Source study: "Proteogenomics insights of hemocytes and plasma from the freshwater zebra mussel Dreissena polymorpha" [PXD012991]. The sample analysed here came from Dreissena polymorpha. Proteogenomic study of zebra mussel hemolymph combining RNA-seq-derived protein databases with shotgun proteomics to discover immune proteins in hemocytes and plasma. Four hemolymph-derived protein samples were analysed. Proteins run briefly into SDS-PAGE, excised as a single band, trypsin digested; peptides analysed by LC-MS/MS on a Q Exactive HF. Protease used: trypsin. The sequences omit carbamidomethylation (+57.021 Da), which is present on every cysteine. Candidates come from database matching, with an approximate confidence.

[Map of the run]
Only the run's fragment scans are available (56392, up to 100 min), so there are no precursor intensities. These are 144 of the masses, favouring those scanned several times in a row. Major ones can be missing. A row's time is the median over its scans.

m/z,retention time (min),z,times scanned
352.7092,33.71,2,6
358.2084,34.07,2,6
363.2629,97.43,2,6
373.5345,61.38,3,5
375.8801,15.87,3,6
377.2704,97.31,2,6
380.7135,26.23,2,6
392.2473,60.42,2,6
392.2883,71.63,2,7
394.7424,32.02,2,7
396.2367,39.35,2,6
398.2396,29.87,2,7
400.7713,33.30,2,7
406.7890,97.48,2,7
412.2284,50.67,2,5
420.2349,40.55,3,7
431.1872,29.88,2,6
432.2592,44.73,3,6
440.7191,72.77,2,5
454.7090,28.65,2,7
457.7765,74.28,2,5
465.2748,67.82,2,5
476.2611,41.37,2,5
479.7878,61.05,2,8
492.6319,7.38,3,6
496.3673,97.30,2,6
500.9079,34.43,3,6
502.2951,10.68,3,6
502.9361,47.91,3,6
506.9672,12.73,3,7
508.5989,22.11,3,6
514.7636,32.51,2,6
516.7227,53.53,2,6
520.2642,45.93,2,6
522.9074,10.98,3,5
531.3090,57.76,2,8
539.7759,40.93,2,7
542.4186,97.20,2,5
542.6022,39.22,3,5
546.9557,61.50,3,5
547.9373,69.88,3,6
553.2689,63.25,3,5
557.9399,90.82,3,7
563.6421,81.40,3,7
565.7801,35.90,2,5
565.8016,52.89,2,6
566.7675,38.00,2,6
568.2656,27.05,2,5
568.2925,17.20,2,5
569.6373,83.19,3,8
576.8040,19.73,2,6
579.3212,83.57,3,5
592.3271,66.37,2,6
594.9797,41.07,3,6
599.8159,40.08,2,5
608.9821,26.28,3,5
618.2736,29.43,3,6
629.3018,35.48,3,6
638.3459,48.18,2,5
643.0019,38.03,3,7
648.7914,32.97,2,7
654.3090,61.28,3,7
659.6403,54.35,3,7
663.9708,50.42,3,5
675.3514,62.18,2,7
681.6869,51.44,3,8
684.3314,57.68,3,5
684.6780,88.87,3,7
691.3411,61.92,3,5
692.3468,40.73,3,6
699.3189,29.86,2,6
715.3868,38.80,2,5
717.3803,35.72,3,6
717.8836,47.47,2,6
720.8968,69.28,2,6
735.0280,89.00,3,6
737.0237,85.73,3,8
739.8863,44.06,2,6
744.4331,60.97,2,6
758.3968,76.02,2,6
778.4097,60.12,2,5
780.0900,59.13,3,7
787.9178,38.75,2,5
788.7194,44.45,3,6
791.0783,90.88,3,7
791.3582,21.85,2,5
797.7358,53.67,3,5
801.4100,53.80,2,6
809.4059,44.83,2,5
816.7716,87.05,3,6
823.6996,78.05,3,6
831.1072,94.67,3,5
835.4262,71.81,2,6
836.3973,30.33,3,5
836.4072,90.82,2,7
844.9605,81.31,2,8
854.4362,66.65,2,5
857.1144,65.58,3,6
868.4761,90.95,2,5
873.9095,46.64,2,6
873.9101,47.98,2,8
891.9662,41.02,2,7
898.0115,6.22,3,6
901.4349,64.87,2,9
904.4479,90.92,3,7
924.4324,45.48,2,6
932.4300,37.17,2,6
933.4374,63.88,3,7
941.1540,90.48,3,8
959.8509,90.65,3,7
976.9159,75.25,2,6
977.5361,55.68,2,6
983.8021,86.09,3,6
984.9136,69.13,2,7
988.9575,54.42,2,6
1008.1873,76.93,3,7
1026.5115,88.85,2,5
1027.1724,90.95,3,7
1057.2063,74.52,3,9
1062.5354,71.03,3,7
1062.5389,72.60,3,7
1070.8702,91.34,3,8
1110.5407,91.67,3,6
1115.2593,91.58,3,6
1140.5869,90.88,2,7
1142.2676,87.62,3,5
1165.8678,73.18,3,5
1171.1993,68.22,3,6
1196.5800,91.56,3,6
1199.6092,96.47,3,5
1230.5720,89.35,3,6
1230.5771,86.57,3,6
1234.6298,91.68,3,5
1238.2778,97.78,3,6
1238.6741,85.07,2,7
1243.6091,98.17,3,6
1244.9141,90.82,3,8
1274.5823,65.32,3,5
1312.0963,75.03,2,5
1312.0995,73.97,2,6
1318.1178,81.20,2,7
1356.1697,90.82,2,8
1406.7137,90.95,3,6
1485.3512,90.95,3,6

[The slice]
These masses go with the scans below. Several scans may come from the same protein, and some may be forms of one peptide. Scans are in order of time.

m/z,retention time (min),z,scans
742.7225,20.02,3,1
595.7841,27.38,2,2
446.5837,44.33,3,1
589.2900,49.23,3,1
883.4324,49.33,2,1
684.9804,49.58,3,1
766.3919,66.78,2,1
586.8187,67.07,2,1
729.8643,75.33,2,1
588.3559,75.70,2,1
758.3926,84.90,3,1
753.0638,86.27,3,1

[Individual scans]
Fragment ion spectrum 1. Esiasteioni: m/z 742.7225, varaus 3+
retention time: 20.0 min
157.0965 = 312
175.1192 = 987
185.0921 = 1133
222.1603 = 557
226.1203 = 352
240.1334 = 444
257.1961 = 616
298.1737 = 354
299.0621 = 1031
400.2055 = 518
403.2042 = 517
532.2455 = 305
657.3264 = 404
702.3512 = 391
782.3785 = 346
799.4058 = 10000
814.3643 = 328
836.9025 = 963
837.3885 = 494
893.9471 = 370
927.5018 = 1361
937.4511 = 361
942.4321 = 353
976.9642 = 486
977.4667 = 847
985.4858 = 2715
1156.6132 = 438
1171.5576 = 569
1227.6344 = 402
Explained peaks:
  157.0965 internal PS-CO
  175.1192 y1+
  185.0921 internal PS
  257.1961 b2+
  298.1737 internal PSI
  400.2055 y7++
  403.2042 y3+
  532.2455 y4+
  657.3264 y18+++
  702.3512 y6+
  782.3785 y7-NH3+
  799.4058 y7+
  836.9025 y15++
  927.5018 y8+
  976.9642 y18-NH3++
  977.4667 y18-NH3++ 13C
  985.4858 y18++
  1156.6132 y10+
  1227.6344 y11+
Peptide call: KKPSISENDATQKPGLENNR (99%)
From: Protein kinase C (DPMN_093757, A0A9D4L651)

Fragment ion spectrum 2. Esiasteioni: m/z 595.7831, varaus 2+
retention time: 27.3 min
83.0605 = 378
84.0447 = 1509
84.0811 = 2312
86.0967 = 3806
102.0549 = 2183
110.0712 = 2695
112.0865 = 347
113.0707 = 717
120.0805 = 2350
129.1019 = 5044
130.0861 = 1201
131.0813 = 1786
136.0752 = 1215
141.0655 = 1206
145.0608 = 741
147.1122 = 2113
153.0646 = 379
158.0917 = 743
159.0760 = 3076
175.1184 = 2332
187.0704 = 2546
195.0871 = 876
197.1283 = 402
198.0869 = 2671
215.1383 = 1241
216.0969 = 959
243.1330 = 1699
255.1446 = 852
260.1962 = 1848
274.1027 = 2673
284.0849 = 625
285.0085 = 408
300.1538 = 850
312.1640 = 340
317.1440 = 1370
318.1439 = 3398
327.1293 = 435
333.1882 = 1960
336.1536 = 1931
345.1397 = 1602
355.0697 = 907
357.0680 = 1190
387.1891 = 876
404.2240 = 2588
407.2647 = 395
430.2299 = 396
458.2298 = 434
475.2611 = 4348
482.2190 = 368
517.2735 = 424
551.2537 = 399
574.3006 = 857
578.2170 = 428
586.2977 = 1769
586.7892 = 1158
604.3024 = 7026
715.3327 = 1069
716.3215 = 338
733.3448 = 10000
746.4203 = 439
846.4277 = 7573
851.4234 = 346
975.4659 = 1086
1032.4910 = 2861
Explained peaks:
  84.0447 Imm-E-H2O
  86.0967 Imm-L/I
  102.0549 Imm-E
  112.0865 Imm-R-NH3
  131.0813 a2+
  141.0655 b2-H2O+
  145.0608 internal SG
  158.0917 y1-NH3+
  159.0760 b2+
  175.1184 y1+
  187.0704 internal GE
  198.0869 b3-H2O+
  215.1383 internal EL-CO
  216.0969 b3+
  243.1330 internal EL
  274.1027 internal SGE
  300.1538 internal GEL
  317.1440 a4+
  327.1293 b4-H2O+
  333.1882 y3+
  345.1397 b4+
  387.1891 internal SGEL
  404.2240 y4+
  475.2611 y5+
  586.2977 y6-H2O+
  604.3024 y6+
  715.3327 y7-H2O+
  733.3448 y7+
  846.4277 y8+
  975.4659 y9+
  1032.4910 y10+
Peptide call: ASGELEEAAGTR (90%)
From: Protein kinase C (DPMN_093757, A0A9D4L651)

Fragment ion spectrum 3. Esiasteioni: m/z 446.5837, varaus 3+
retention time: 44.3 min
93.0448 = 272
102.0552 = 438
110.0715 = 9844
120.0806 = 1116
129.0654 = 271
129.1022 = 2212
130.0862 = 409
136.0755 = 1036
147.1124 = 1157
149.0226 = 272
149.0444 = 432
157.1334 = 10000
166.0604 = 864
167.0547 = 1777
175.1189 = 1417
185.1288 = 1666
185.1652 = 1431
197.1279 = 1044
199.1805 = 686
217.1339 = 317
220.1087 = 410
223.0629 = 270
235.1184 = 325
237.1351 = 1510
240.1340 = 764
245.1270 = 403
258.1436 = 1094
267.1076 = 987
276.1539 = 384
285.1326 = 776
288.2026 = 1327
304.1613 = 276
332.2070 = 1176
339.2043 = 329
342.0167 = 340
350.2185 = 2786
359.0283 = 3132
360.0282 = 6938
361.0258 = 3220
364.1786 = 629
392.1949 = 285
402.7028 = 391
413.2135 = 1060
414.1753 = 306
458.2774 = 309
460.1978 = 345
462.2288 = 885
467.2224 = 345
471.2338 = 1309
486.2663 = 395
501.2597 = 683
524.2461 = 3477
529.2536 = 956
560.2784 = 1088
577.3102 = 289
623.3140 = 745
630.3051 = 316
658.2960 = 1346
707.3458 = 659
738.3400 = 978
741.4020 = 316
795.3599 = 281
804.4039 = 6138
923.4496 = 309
Explained peaks:
  102.0552 Imm-E
  110.0715 Imm-H
  120.0806 Imm-F
  129.1022 y1-H2O+
  130.0862 y1-NH3+
  147.1124 y1+
  157.1334 a2+
  185.1288 b2+
  217.1339 internal PF-CO
  235.1184 internal HP
  237.1351 internal VH
  245.1270 internal PF
  258.1436 y2-H2O+
  267.1076 internal HE
  276.1539 y2+
  285.1326 internal FH
  350.2185 internal LVH
  392.1949 internal PFF
  402.7028 y6++
  413.2135 y3+
  414.1753 internal FHE
  462.2288 y7-H2O++
  471.2338 y7++
  529.2536 internal HPFF
  560.2784 y4+
  577.3102 y9++
  658.2960 internal PFFHE
  707.3458 y5+
  804.4039 y6+
  923.4496 y7-H2O+
Peptide call: AILVHPFFHEK (99%)
From: Protein kinase C (DPMN_093757, A0A9D4L651)
Looks chimeric with: QKFVVDVGYER (3+, m/z 447.24): y1+ 175.1189, y2+ 304.1613, y3+ 467.2224, y4+ 524.2461, y5+ 623.3140, y6+ 738.3400

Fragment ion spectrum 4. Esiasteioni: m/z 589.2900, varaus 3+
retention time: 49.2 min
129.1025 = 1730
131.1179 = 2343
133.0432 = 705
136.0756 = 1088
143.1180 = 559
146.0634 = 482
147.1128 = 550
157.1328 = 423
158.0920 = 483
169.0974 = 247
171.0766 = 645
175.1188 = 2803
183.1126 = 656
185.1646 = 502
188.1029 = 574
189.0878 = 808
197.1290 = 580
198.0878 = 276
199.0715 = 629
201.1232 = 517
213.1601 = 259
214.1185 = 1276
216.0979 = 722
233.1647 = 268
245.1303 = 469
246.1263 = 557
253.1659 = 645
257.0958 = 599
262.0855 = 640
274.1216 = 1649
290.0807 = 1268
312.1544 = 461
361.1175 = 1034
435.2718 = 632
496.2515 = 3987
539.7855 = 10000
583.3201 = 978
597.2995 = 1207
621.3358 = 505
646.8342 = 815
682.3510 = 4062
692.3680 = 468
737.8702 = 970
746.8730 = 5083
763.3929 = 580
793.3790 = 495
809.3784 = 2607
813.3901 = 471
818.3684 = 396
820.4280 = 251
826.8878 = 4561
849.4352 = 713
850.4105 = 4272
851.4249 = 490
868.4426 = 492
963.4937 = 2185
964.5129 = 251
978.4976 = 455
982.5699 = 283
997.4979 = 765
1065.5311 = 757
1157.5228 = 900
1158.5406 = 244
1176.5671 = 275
Explained peaks:
  133.0432 Imm-C(cam)
  136.0756 Imm-Y
  158.0920 y1-NH3+
  175.1188 y1+
  246.1263 a2+
  262.0855 internal CE-CO
  274.1216 b2+
  290.0807 internal CE
  361.1175 internal CEA
  496.2515 y4+
  539.7855 y9++
  597.2995 y10++
  646.8342 y11++
  682.3510 y12++
  737.8702 y13-H2O++
  746.8730 y13++
  809.3784 y7+
  818.3684 y14-NH3++
  826.8878 y14++
  1176.5671 y10-NH3+
Peptide call: ICEAVDLRPTDYSAR (99%)
From: Protein kinase C (DPMN_093757, A0A9D4L651)

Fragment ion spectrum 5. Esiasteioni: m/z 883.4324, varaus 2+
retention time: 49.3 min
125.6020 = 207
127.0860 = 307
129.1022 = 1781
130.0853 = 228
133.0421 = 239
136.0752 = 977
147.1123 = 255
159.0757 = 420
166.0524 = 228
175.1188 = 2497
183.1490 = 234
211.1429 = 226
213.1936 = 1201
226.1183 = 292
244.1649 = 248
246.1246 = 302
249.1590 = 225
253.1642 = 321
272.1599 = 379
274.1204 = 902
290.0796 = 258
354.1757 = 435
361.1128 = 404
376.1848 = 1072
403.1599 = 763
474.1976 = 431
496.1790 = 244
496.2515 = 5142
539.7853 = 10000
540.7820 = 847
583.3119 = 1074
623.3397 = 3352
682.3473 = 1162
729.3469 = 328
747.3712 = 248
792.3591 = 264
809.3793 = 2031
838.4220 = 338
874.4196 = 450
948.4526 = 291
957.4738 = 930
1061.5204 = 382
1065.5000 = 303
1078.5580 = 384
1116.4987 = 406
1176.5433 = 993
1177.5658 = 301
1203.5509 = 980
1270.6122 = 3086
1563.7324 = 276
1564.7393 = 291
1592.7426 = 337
The same neutral mass as scan 4, in a different charge state and at about the same time. Shared peaks include scan 4's b2+, y1+, y4+, y7+, y9++ and y12++.
Explained peaks:
  133.0421 Imm-C(cam)
  136.0752 Imm-Y
  159.0757 internal SA
  175.1188 y1+
  246.1246 a2+
  274.1204 b2+
  290.0796 internal CE
  361.1128 internal CEA
  403.1599 b3+
  474.1976 b4+
  496.2515 y4+
  539.7853 y9++
  682.3473 y12++
  792.3591 y7-NH3+
  809.3793 y7+
  874.4196 precursor-H2O++
  948.4526 y8-NH3+
  957.4738 b8+
  1061.5204 y9-NH3+
  1078.5580 y9+
  1176.5433 y10-NH3+
  1270.6122 b11+
Peptide call: ICEAVDLRPTDYSAR (99%)
From: Protein kinase C (DPMN_093757, A0A9D4L651)

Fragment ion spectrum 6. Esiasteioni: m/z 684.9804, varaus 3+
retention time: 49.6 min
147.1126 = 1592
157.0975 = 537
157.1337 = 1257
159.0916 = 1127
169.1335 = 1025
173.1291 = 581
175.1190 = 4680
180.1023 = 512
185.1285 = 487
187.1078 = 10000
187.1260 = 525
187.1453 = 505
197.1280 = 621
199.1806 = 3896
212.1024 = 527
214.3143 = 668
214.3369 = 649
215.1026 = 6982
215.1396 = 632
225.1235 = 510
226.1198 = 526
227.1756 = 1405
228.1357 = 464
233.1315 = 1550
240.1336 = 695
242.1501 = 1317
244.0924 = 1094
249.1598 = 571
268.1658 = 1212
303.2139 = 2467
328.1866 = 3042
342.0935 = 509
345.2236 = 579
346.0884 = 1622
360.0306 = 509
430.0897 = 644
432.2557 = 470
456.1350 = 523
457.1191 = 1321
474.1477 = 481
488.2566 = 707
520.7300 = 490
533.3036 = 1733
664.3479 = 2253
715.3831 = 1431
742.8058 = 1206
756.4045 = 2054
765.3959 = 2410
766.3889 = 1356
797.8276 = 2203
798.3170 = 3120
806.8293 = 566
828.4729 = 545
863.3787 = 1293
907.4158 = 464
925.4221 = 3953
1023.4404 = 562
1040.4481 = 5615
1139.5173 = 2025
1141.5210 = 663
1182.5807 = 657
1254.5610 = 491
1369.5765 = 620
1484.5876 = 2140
Explained peaks:
  175.1190 y1+
  187.1078 a2+
  199.1806 internal II-CO
  215.1026 b2+
  227.1756 internal II
  242.1501 internal IQ
  244.0924 internal QD
  303.2139 y2+
  328.1866 b3+
  346.0884 internal DDD
  432.2557 y3+
  474.1477 internal QDDD
  520.7300 y8++
  533.3036 y4+
  664.3479 y5+
  742.8058 y12++
  765.3959 y6+
  797.8276 y13-H2O++
  798.3170 y13-NH3++
  806.8293 y13++
  863.3787 y14++
  907.4158 y7-H2O+
  925.4221 y7+
  1040.4481 y8+
  1139.5173 y9+
  1254.5610 y10+
  1369.5765 y11+
  1484.5876 y12+
Peptide call: DVIIQDDDVDCTMTEKR (99%)
From: Protein kinase C (DPMN_093757, A0A9D4L651)

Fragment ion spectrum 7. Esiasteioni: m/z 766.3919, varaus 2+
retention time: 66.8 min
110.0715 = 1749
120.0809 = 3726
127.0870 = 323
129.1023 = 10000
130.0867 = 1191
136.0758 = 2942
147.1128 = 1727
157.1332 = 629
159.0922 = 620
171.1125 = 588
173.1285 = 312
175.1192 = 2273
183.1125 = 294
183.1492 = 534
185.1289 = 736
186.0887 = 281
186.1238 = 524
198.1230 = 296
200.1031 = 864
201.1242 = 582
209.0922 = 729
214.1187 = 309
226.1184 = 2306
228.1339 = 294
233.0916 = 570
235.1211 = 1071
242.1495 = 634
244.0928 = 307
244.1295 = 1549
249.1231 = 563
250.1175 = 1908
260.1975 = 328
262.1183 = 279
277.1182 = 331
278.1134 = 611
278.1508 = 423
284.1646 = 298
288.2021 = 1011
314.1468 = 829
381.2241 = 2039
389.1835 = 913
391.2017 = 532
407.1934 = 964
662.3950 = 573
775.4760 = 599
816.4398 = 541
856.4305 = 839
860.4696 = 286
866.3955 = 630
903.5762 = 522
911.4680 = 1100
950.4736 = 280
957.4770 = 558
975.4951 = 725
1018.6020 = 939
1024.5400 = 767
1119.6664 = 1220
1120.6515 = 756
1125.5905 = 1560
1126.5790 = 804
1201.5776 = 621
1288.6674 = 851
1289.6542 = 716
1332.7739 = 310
Explained peaks:
  120.0809 Imm-F
  129.1023 y1-H2O+
  130.0867 y1-NH3+
  136.0758 Imm-Y
  147.1128 y1+
  226.1184 b2-H2O+
  244.1295 b2+
  260.1975 y2+
  389.1835 b3-H2O+
  407.1934 b3+
  911.4680 y7+
  1024.5400 y8+
  1125.5905 y9+
  1288.6674 y10+
Peptide call: DKYTINEFNFIK (99%)
From: Protein kinase C (DPMN_093757, A0A9D4L651)

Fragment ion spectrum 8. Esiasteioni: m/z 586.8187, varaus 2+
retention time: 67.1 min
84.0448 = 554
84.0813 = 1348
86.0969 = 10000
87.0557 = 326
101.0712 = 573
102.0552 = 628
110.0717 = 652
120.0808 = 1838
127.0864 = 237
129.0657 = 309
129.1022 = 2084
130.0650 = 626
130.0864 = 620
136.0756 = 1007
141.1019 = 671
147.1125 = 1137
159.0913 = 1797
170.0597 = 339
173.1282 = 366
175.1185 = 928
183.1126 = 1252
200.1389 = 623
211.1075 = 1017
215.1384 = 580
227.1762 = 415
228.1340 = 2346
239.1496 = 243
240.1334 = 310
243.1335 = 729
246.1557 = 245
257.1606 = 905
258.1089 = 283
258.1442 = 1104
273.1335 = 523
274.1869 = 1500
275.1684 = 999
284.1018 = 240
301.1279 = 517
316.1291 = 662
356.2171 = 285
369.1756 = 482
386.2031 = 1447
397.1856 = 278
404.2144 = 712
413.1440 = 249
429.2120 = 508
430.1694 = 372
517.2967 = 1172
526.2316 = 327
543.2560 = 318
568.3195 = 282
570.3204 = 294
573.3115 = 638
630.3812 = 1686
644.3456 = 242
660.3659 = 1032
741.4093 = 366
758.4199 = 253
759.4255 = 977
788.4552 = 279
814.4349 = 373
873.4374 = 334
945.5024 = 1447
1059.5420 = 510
Explained peaks:
  84.0448 Imm-E-H2O
  84.0813 Imm-K-NH3
  86.0969 Imm-L/I
  87.0557 Imm-N
  101.0712 Imm-Q
  102.0552 Imm-E
  129.1022 y1-H2O+
  130.0864 y1-NH3+
  147.1125 y1+
  159.0913 Imm-W
  200.1389 a2+
  211.1075 b2-NH3+
  215.1384 internal EL-CO
  227.1762 internal LL
  228.1340 b2+
  243.1335 internal EL
  257.1606 y2-H2O+
  258.1089 internal EQ
  258.1442 y2-NH3+
  273.1335 internal NW-CO
  275.1684 y2+
  301.1279 internal NW
  316.1291 internal WE
  356.2171 internal ELL
  386.2031 y3-H2O+
  397.1856 b3-NH3+
  404.2144 y3+
  429.2120 internal WEL
  430.1694 internal NWE
  517.2967 y4+
  526.2316 b4-NH3+
  543.2560 b4+
  630.3812 y5+
  741.4093 y6-H2O+
  759.4255 y6+
  945.5024 y7+
  1059.5420 y8+
Peptide call: INWELLEQK (99%)
From: Protein kinase C (DPMN_093757, A0A9D4L651)

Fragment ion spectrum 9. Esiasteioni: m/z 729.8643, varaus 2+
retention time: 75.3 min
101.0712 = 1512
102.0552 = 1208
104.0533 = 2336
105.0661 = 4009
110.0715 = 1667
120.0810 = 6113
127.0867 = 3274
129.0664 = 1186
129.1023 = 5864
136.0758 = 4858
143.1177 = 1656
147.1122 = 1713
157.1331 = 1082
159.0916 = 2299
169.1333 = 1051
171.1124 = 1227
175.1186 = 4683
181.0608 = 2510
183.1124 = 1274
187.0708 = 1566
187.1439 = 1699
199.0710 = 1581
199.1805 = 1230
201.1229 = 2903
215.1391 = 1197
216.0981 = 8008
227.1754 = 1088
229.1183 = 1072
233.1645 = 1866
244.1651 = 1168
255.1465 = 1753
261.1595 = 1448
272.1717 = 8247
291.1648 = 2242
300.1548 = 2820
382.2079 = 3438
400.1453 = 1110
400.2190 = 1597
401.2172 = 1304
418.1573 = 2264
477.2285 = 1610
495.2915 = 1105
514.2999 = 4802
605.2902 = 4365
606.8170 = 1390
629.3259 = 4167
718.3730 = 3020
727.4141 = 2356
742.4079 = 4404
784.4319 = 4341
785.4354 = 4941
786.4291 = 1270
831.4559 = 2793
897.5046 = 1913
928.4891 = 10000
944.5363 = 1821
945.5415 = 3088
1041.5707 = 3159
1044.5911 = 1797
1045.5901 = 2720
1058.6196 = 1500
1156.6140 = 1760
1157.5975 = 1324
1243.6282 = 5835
Explained peaks:
  101.0712 Imm-Q
  102.0552 Imm-E
  159.0916 Imm-W
  175.1186 y1+
  199.0710 b2-NH3+
  216.0981 b2+
  255.1465 y2-NH3+
  272.1717 y2+
  400.1453 b4-H2O+
  401.2172 y3+
  418.1573 b4+
  514.2999 y4+
  629.3259 y5+
  742.4079 y6+
  928.4891 y7+
  1041.5707 y8+
  1156.6140 y9+
  1243.6282 y10+
Peptide call: SQSDIWIDLEPR (99%)
From: Protein kinase C (DPMN_093757, A0A9D4L651)

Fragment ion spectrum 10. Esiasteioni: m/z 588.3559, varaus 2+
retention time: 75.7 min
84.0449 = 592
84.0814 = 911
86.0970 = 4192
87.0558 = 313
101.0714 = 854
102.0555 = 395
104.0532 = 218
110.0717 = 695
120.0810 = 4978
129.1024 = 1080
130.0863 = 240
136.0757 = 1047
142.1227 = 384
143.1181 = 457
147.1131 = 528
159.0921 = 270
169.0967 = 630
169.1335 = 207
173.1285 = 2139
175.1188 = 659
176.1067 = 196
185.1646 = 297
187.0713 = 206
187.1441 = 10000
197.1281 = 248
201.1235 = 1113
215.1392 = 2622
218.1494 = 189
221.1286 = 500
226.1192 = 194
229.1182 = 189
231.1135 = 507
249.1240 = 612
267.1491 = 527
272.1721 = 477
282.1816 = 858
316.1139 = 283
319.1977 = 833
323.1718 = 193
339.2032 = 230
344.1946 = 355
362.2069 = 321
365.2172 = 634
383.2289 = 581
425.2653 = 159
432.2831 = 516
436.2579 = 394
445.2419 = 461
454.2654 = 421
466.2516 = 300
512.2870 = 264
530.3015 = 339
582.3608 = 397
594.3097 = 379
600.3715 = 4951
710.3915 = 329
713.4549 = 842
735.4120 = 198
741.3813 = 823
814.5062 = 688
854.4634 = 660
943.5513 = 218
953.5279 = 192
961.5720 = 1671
Explained peaks:
  84.0814 Imm-K-NH3
  86.0970 Imm-L/I
  120.0810 Imm-F
  129.1024 y1-H2O+
  130.0863 y1-NH3+
  147.1131 y1+
  169.0967 internal PA
  187.1441 a2+
  197.1281 b2-H2O+
  201.1235 y2-NH3+
  215.1392 b2+
  218.1494 y2+
  221.1286 internal FT-CO
  231.1135 internal FT-H2O
  249.1240 internal FT
  282.1816 internal IPA
  319.1977 y3+
  344.1946 b3-H2O+
  362.2069 b3+
  383.2289 internal TIPA
  432.2831 y4+
  445.2419 b4-H2O+
  454.2654 internal PALTA
  582.3608 y6-H2O+
  600.3715 y6+
  713.4549 y7+
  814.5062 y8+
  961.5720 y9+
Peptide call: TIFTIPALTAK (99%)
From: Luciferin 4-monooxygenase (DPMN_095851, A0A9D4L8N8)

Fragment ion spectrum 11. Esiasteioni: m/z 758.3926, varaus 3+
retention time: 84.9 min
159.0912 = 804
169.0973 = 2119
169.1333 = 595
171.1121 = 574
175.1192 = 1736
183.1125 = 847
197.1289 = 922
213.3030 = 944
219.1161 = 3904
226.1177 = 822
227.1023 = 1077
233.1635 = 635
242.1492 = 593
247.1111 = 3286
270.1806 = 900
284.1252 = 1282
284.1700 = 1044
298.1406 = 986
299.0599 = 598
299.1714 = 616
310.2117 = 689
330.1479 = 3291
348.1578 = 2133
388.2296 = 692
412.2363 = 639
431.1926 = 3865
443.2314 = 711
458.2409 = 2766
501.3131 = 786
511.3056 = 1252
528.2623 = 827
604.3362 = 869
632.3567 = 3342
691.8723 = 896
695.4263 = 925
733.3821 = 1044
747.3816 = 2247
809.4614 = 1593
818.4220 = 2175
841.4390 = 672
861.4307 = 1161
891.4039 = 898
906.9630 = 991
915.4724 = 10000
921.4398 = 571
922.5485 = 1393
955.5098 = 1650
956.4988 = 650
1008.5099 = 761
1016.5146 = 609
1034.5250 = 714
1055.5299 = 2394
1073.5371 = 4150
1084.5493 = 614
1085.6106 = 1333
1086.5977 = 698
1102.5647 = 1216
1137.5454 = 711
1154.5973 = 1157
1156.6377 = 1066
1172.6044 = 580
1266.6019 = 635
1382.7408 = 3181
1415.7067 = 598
Explained peaks:
  183.1125 b2-CH4SO+
  219.1161 a2+
  247.1111 b2+
  284.1700 y2+
  298.1406 internal PEA
  299.1714 internal LNA
  330.1479 b3-H2O+
  348.1578 b3+
  412.2363 y3+
  431.1926 internal PAFD
  443.2314 b4-H2O+
  511.3056 y4+
  691.8723 y12++
  695.4263 y6+
  809.4614 y7+
  906.9630 y16++
  922.5485 y8+
  1055.5299 b19-NH3++
  1085.6106 y9+
  1156.6377 y10+
  1382.7408 y12+
Peptide call: M[Oxidation]VTLPAFDPEAYLNAIVQHK (99%)
From: Luciferin 4-monooxygenase (DPMN_095851, A0A9D4L8N8)

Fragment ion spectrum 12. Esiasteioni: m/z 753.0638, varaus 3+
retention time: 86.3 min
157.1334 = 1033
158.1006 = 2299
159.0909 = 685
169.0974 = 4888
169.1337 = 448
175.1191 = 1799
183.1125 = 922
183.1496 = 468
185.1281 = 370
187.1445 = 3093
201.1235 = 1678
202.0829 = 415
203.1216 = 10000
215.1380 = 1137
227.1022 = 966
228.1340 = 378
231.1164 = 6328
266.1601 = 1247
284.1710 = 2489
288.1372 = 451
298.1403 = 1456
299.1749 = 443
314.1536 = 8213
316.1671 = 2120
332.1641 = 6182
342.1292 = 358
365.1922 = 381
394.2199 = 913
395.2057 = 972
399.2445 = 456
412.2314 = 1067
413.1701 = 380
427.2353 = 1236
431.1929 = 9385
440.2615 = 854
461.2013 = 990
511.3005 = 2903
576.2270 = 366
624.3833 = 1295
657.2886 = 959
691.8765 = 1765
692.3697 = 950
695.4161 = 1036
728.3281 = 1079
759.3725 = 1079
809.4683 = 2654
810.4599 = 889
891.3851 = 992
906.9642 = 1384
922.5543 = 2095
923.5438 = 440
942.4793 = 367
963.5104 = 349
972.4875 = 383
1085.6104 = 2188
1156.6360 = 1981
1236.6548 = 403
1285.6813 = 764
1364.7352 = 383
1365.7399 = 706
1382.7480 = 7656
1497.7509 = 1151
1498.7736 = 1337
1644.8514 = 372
Compared with scan 11, the neutral mass is about 15.99 Da lighter. Shared peaks include that scan's y6+, y7+, y8+, y9+, y10+, y12+, y12++ and y16++. Shifted by that mass: that scan's b3+ to 332.1641.
Explained peaks:
  157.1334 internal AI-CO
  169.0974 internal PA
  183.1125 internal VT-H2O
  185.1281 internal AI
  187.1445 internal TL-CO
  201.1235 internal VT
  203.1216 a2+
  215.1380 internal TL
  227.1022 internal PE
  228.1340 internal LN
  231.1164 b2+
  266.1601 y2-H2O+
  284.1710 y2+
  298.1403 internal PEA
  314.1536 b3-H2O+
  316.1671 internal PAF
  332.1641 b3+
  342.1292 internal DPE
  365.1922 internal VQH
  394.2199 y3-H2O+
  395.2057 y3-NH3+
  412.2314 y3+
  413.1701 internal DPEA
  427.2353 b4-H2O+
  431.1929 internal PAFD
  461.2013 internal PEAY
  511.3005 y4+
  624.3833 y5+
  657.2886 internal PAFDPE
  691.8765 y12++
  695.4161 y6+
  809.4683 y7+
  906.9642 y16++
  922.5543 y8+
  963.5104 y17++
  972.4875 b9+
  1085.6104 y9+
  1156.6360 y10+
  1285.6813 y11+
  1364.7352 y12-H2O+
  1365.7399 y12-NH3+
  1382.7480 y12+
  1497.7509 y13+
  1644.8514 y14+
Peptide call: MVTLPAFDPEAYLNAIVQHK (99%)
From: Luciferin 4-monooxygenase (DPMN_095851, A0A9D4L8N8)

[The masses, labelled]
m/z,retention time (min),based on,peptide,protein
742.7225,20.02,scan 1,KKPSISENDATQKPGLENNR,Protein kinase C (A0A9D4L651)
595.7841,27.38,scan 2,ASGELEEAAGTR,Protein kinase C (A0A9D4L651)
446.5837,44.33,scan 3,AILVHPFFHEK,Protein kinase C (A0A9D4L651)
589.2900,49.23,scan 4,ICEAVDLRPTDYSAR,Protein kinase C (A0A9D4L651)
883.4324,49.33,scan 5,ICEAVDLRPTDYSAR,Protein kinase C (A0A9D4L651)
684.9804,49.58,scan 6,DVIIQDDDVDCTMTEKR,Protein kinase C (A0A9D4L651)
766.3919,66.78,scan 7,DKYTINEFNFIK,Protein kinase C (A0A9D4L651)
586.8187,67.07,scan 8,INWELLEQK,Protein kinase C (A0A9D4L651)
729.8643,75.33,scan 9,SQSDIWIDLEPR,Protein kinase C (A0A9D4L651)
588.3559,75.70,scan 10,TIFTIPALTAK,Luciferin 4-monooxygenase (A0A9D4L8N8)
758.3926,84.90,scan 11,M[Oxidation]VTLPAFDPEAYLNAIVQHK,Luciferin 4-monooxygenase (A0A9D4L8N8)
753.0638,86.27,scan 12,MVTLPAFDPEAYLNAIVQHK,Luciferin 4-monooxygenase (A0A9D4L8N8)

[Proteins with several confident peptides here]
- Scans 1, 2, 3, 4, 5, 6, 7, 8 and 9: 8 peptides of Protein kinase C (DPMN_093757, A0A9D4L651). These scans cover residues 12-26, 110-121, 225-236, 319-338, 379-390, 420-436 and 639-658 of its 729 residues.
- Scans 10, 11 and 12: 2 peptides of Luciferin 4-monooxygenase (DPMN_095851, A0A9D4L8N8). These scans cover residues 159-169 and 281-300 of its 556 residues.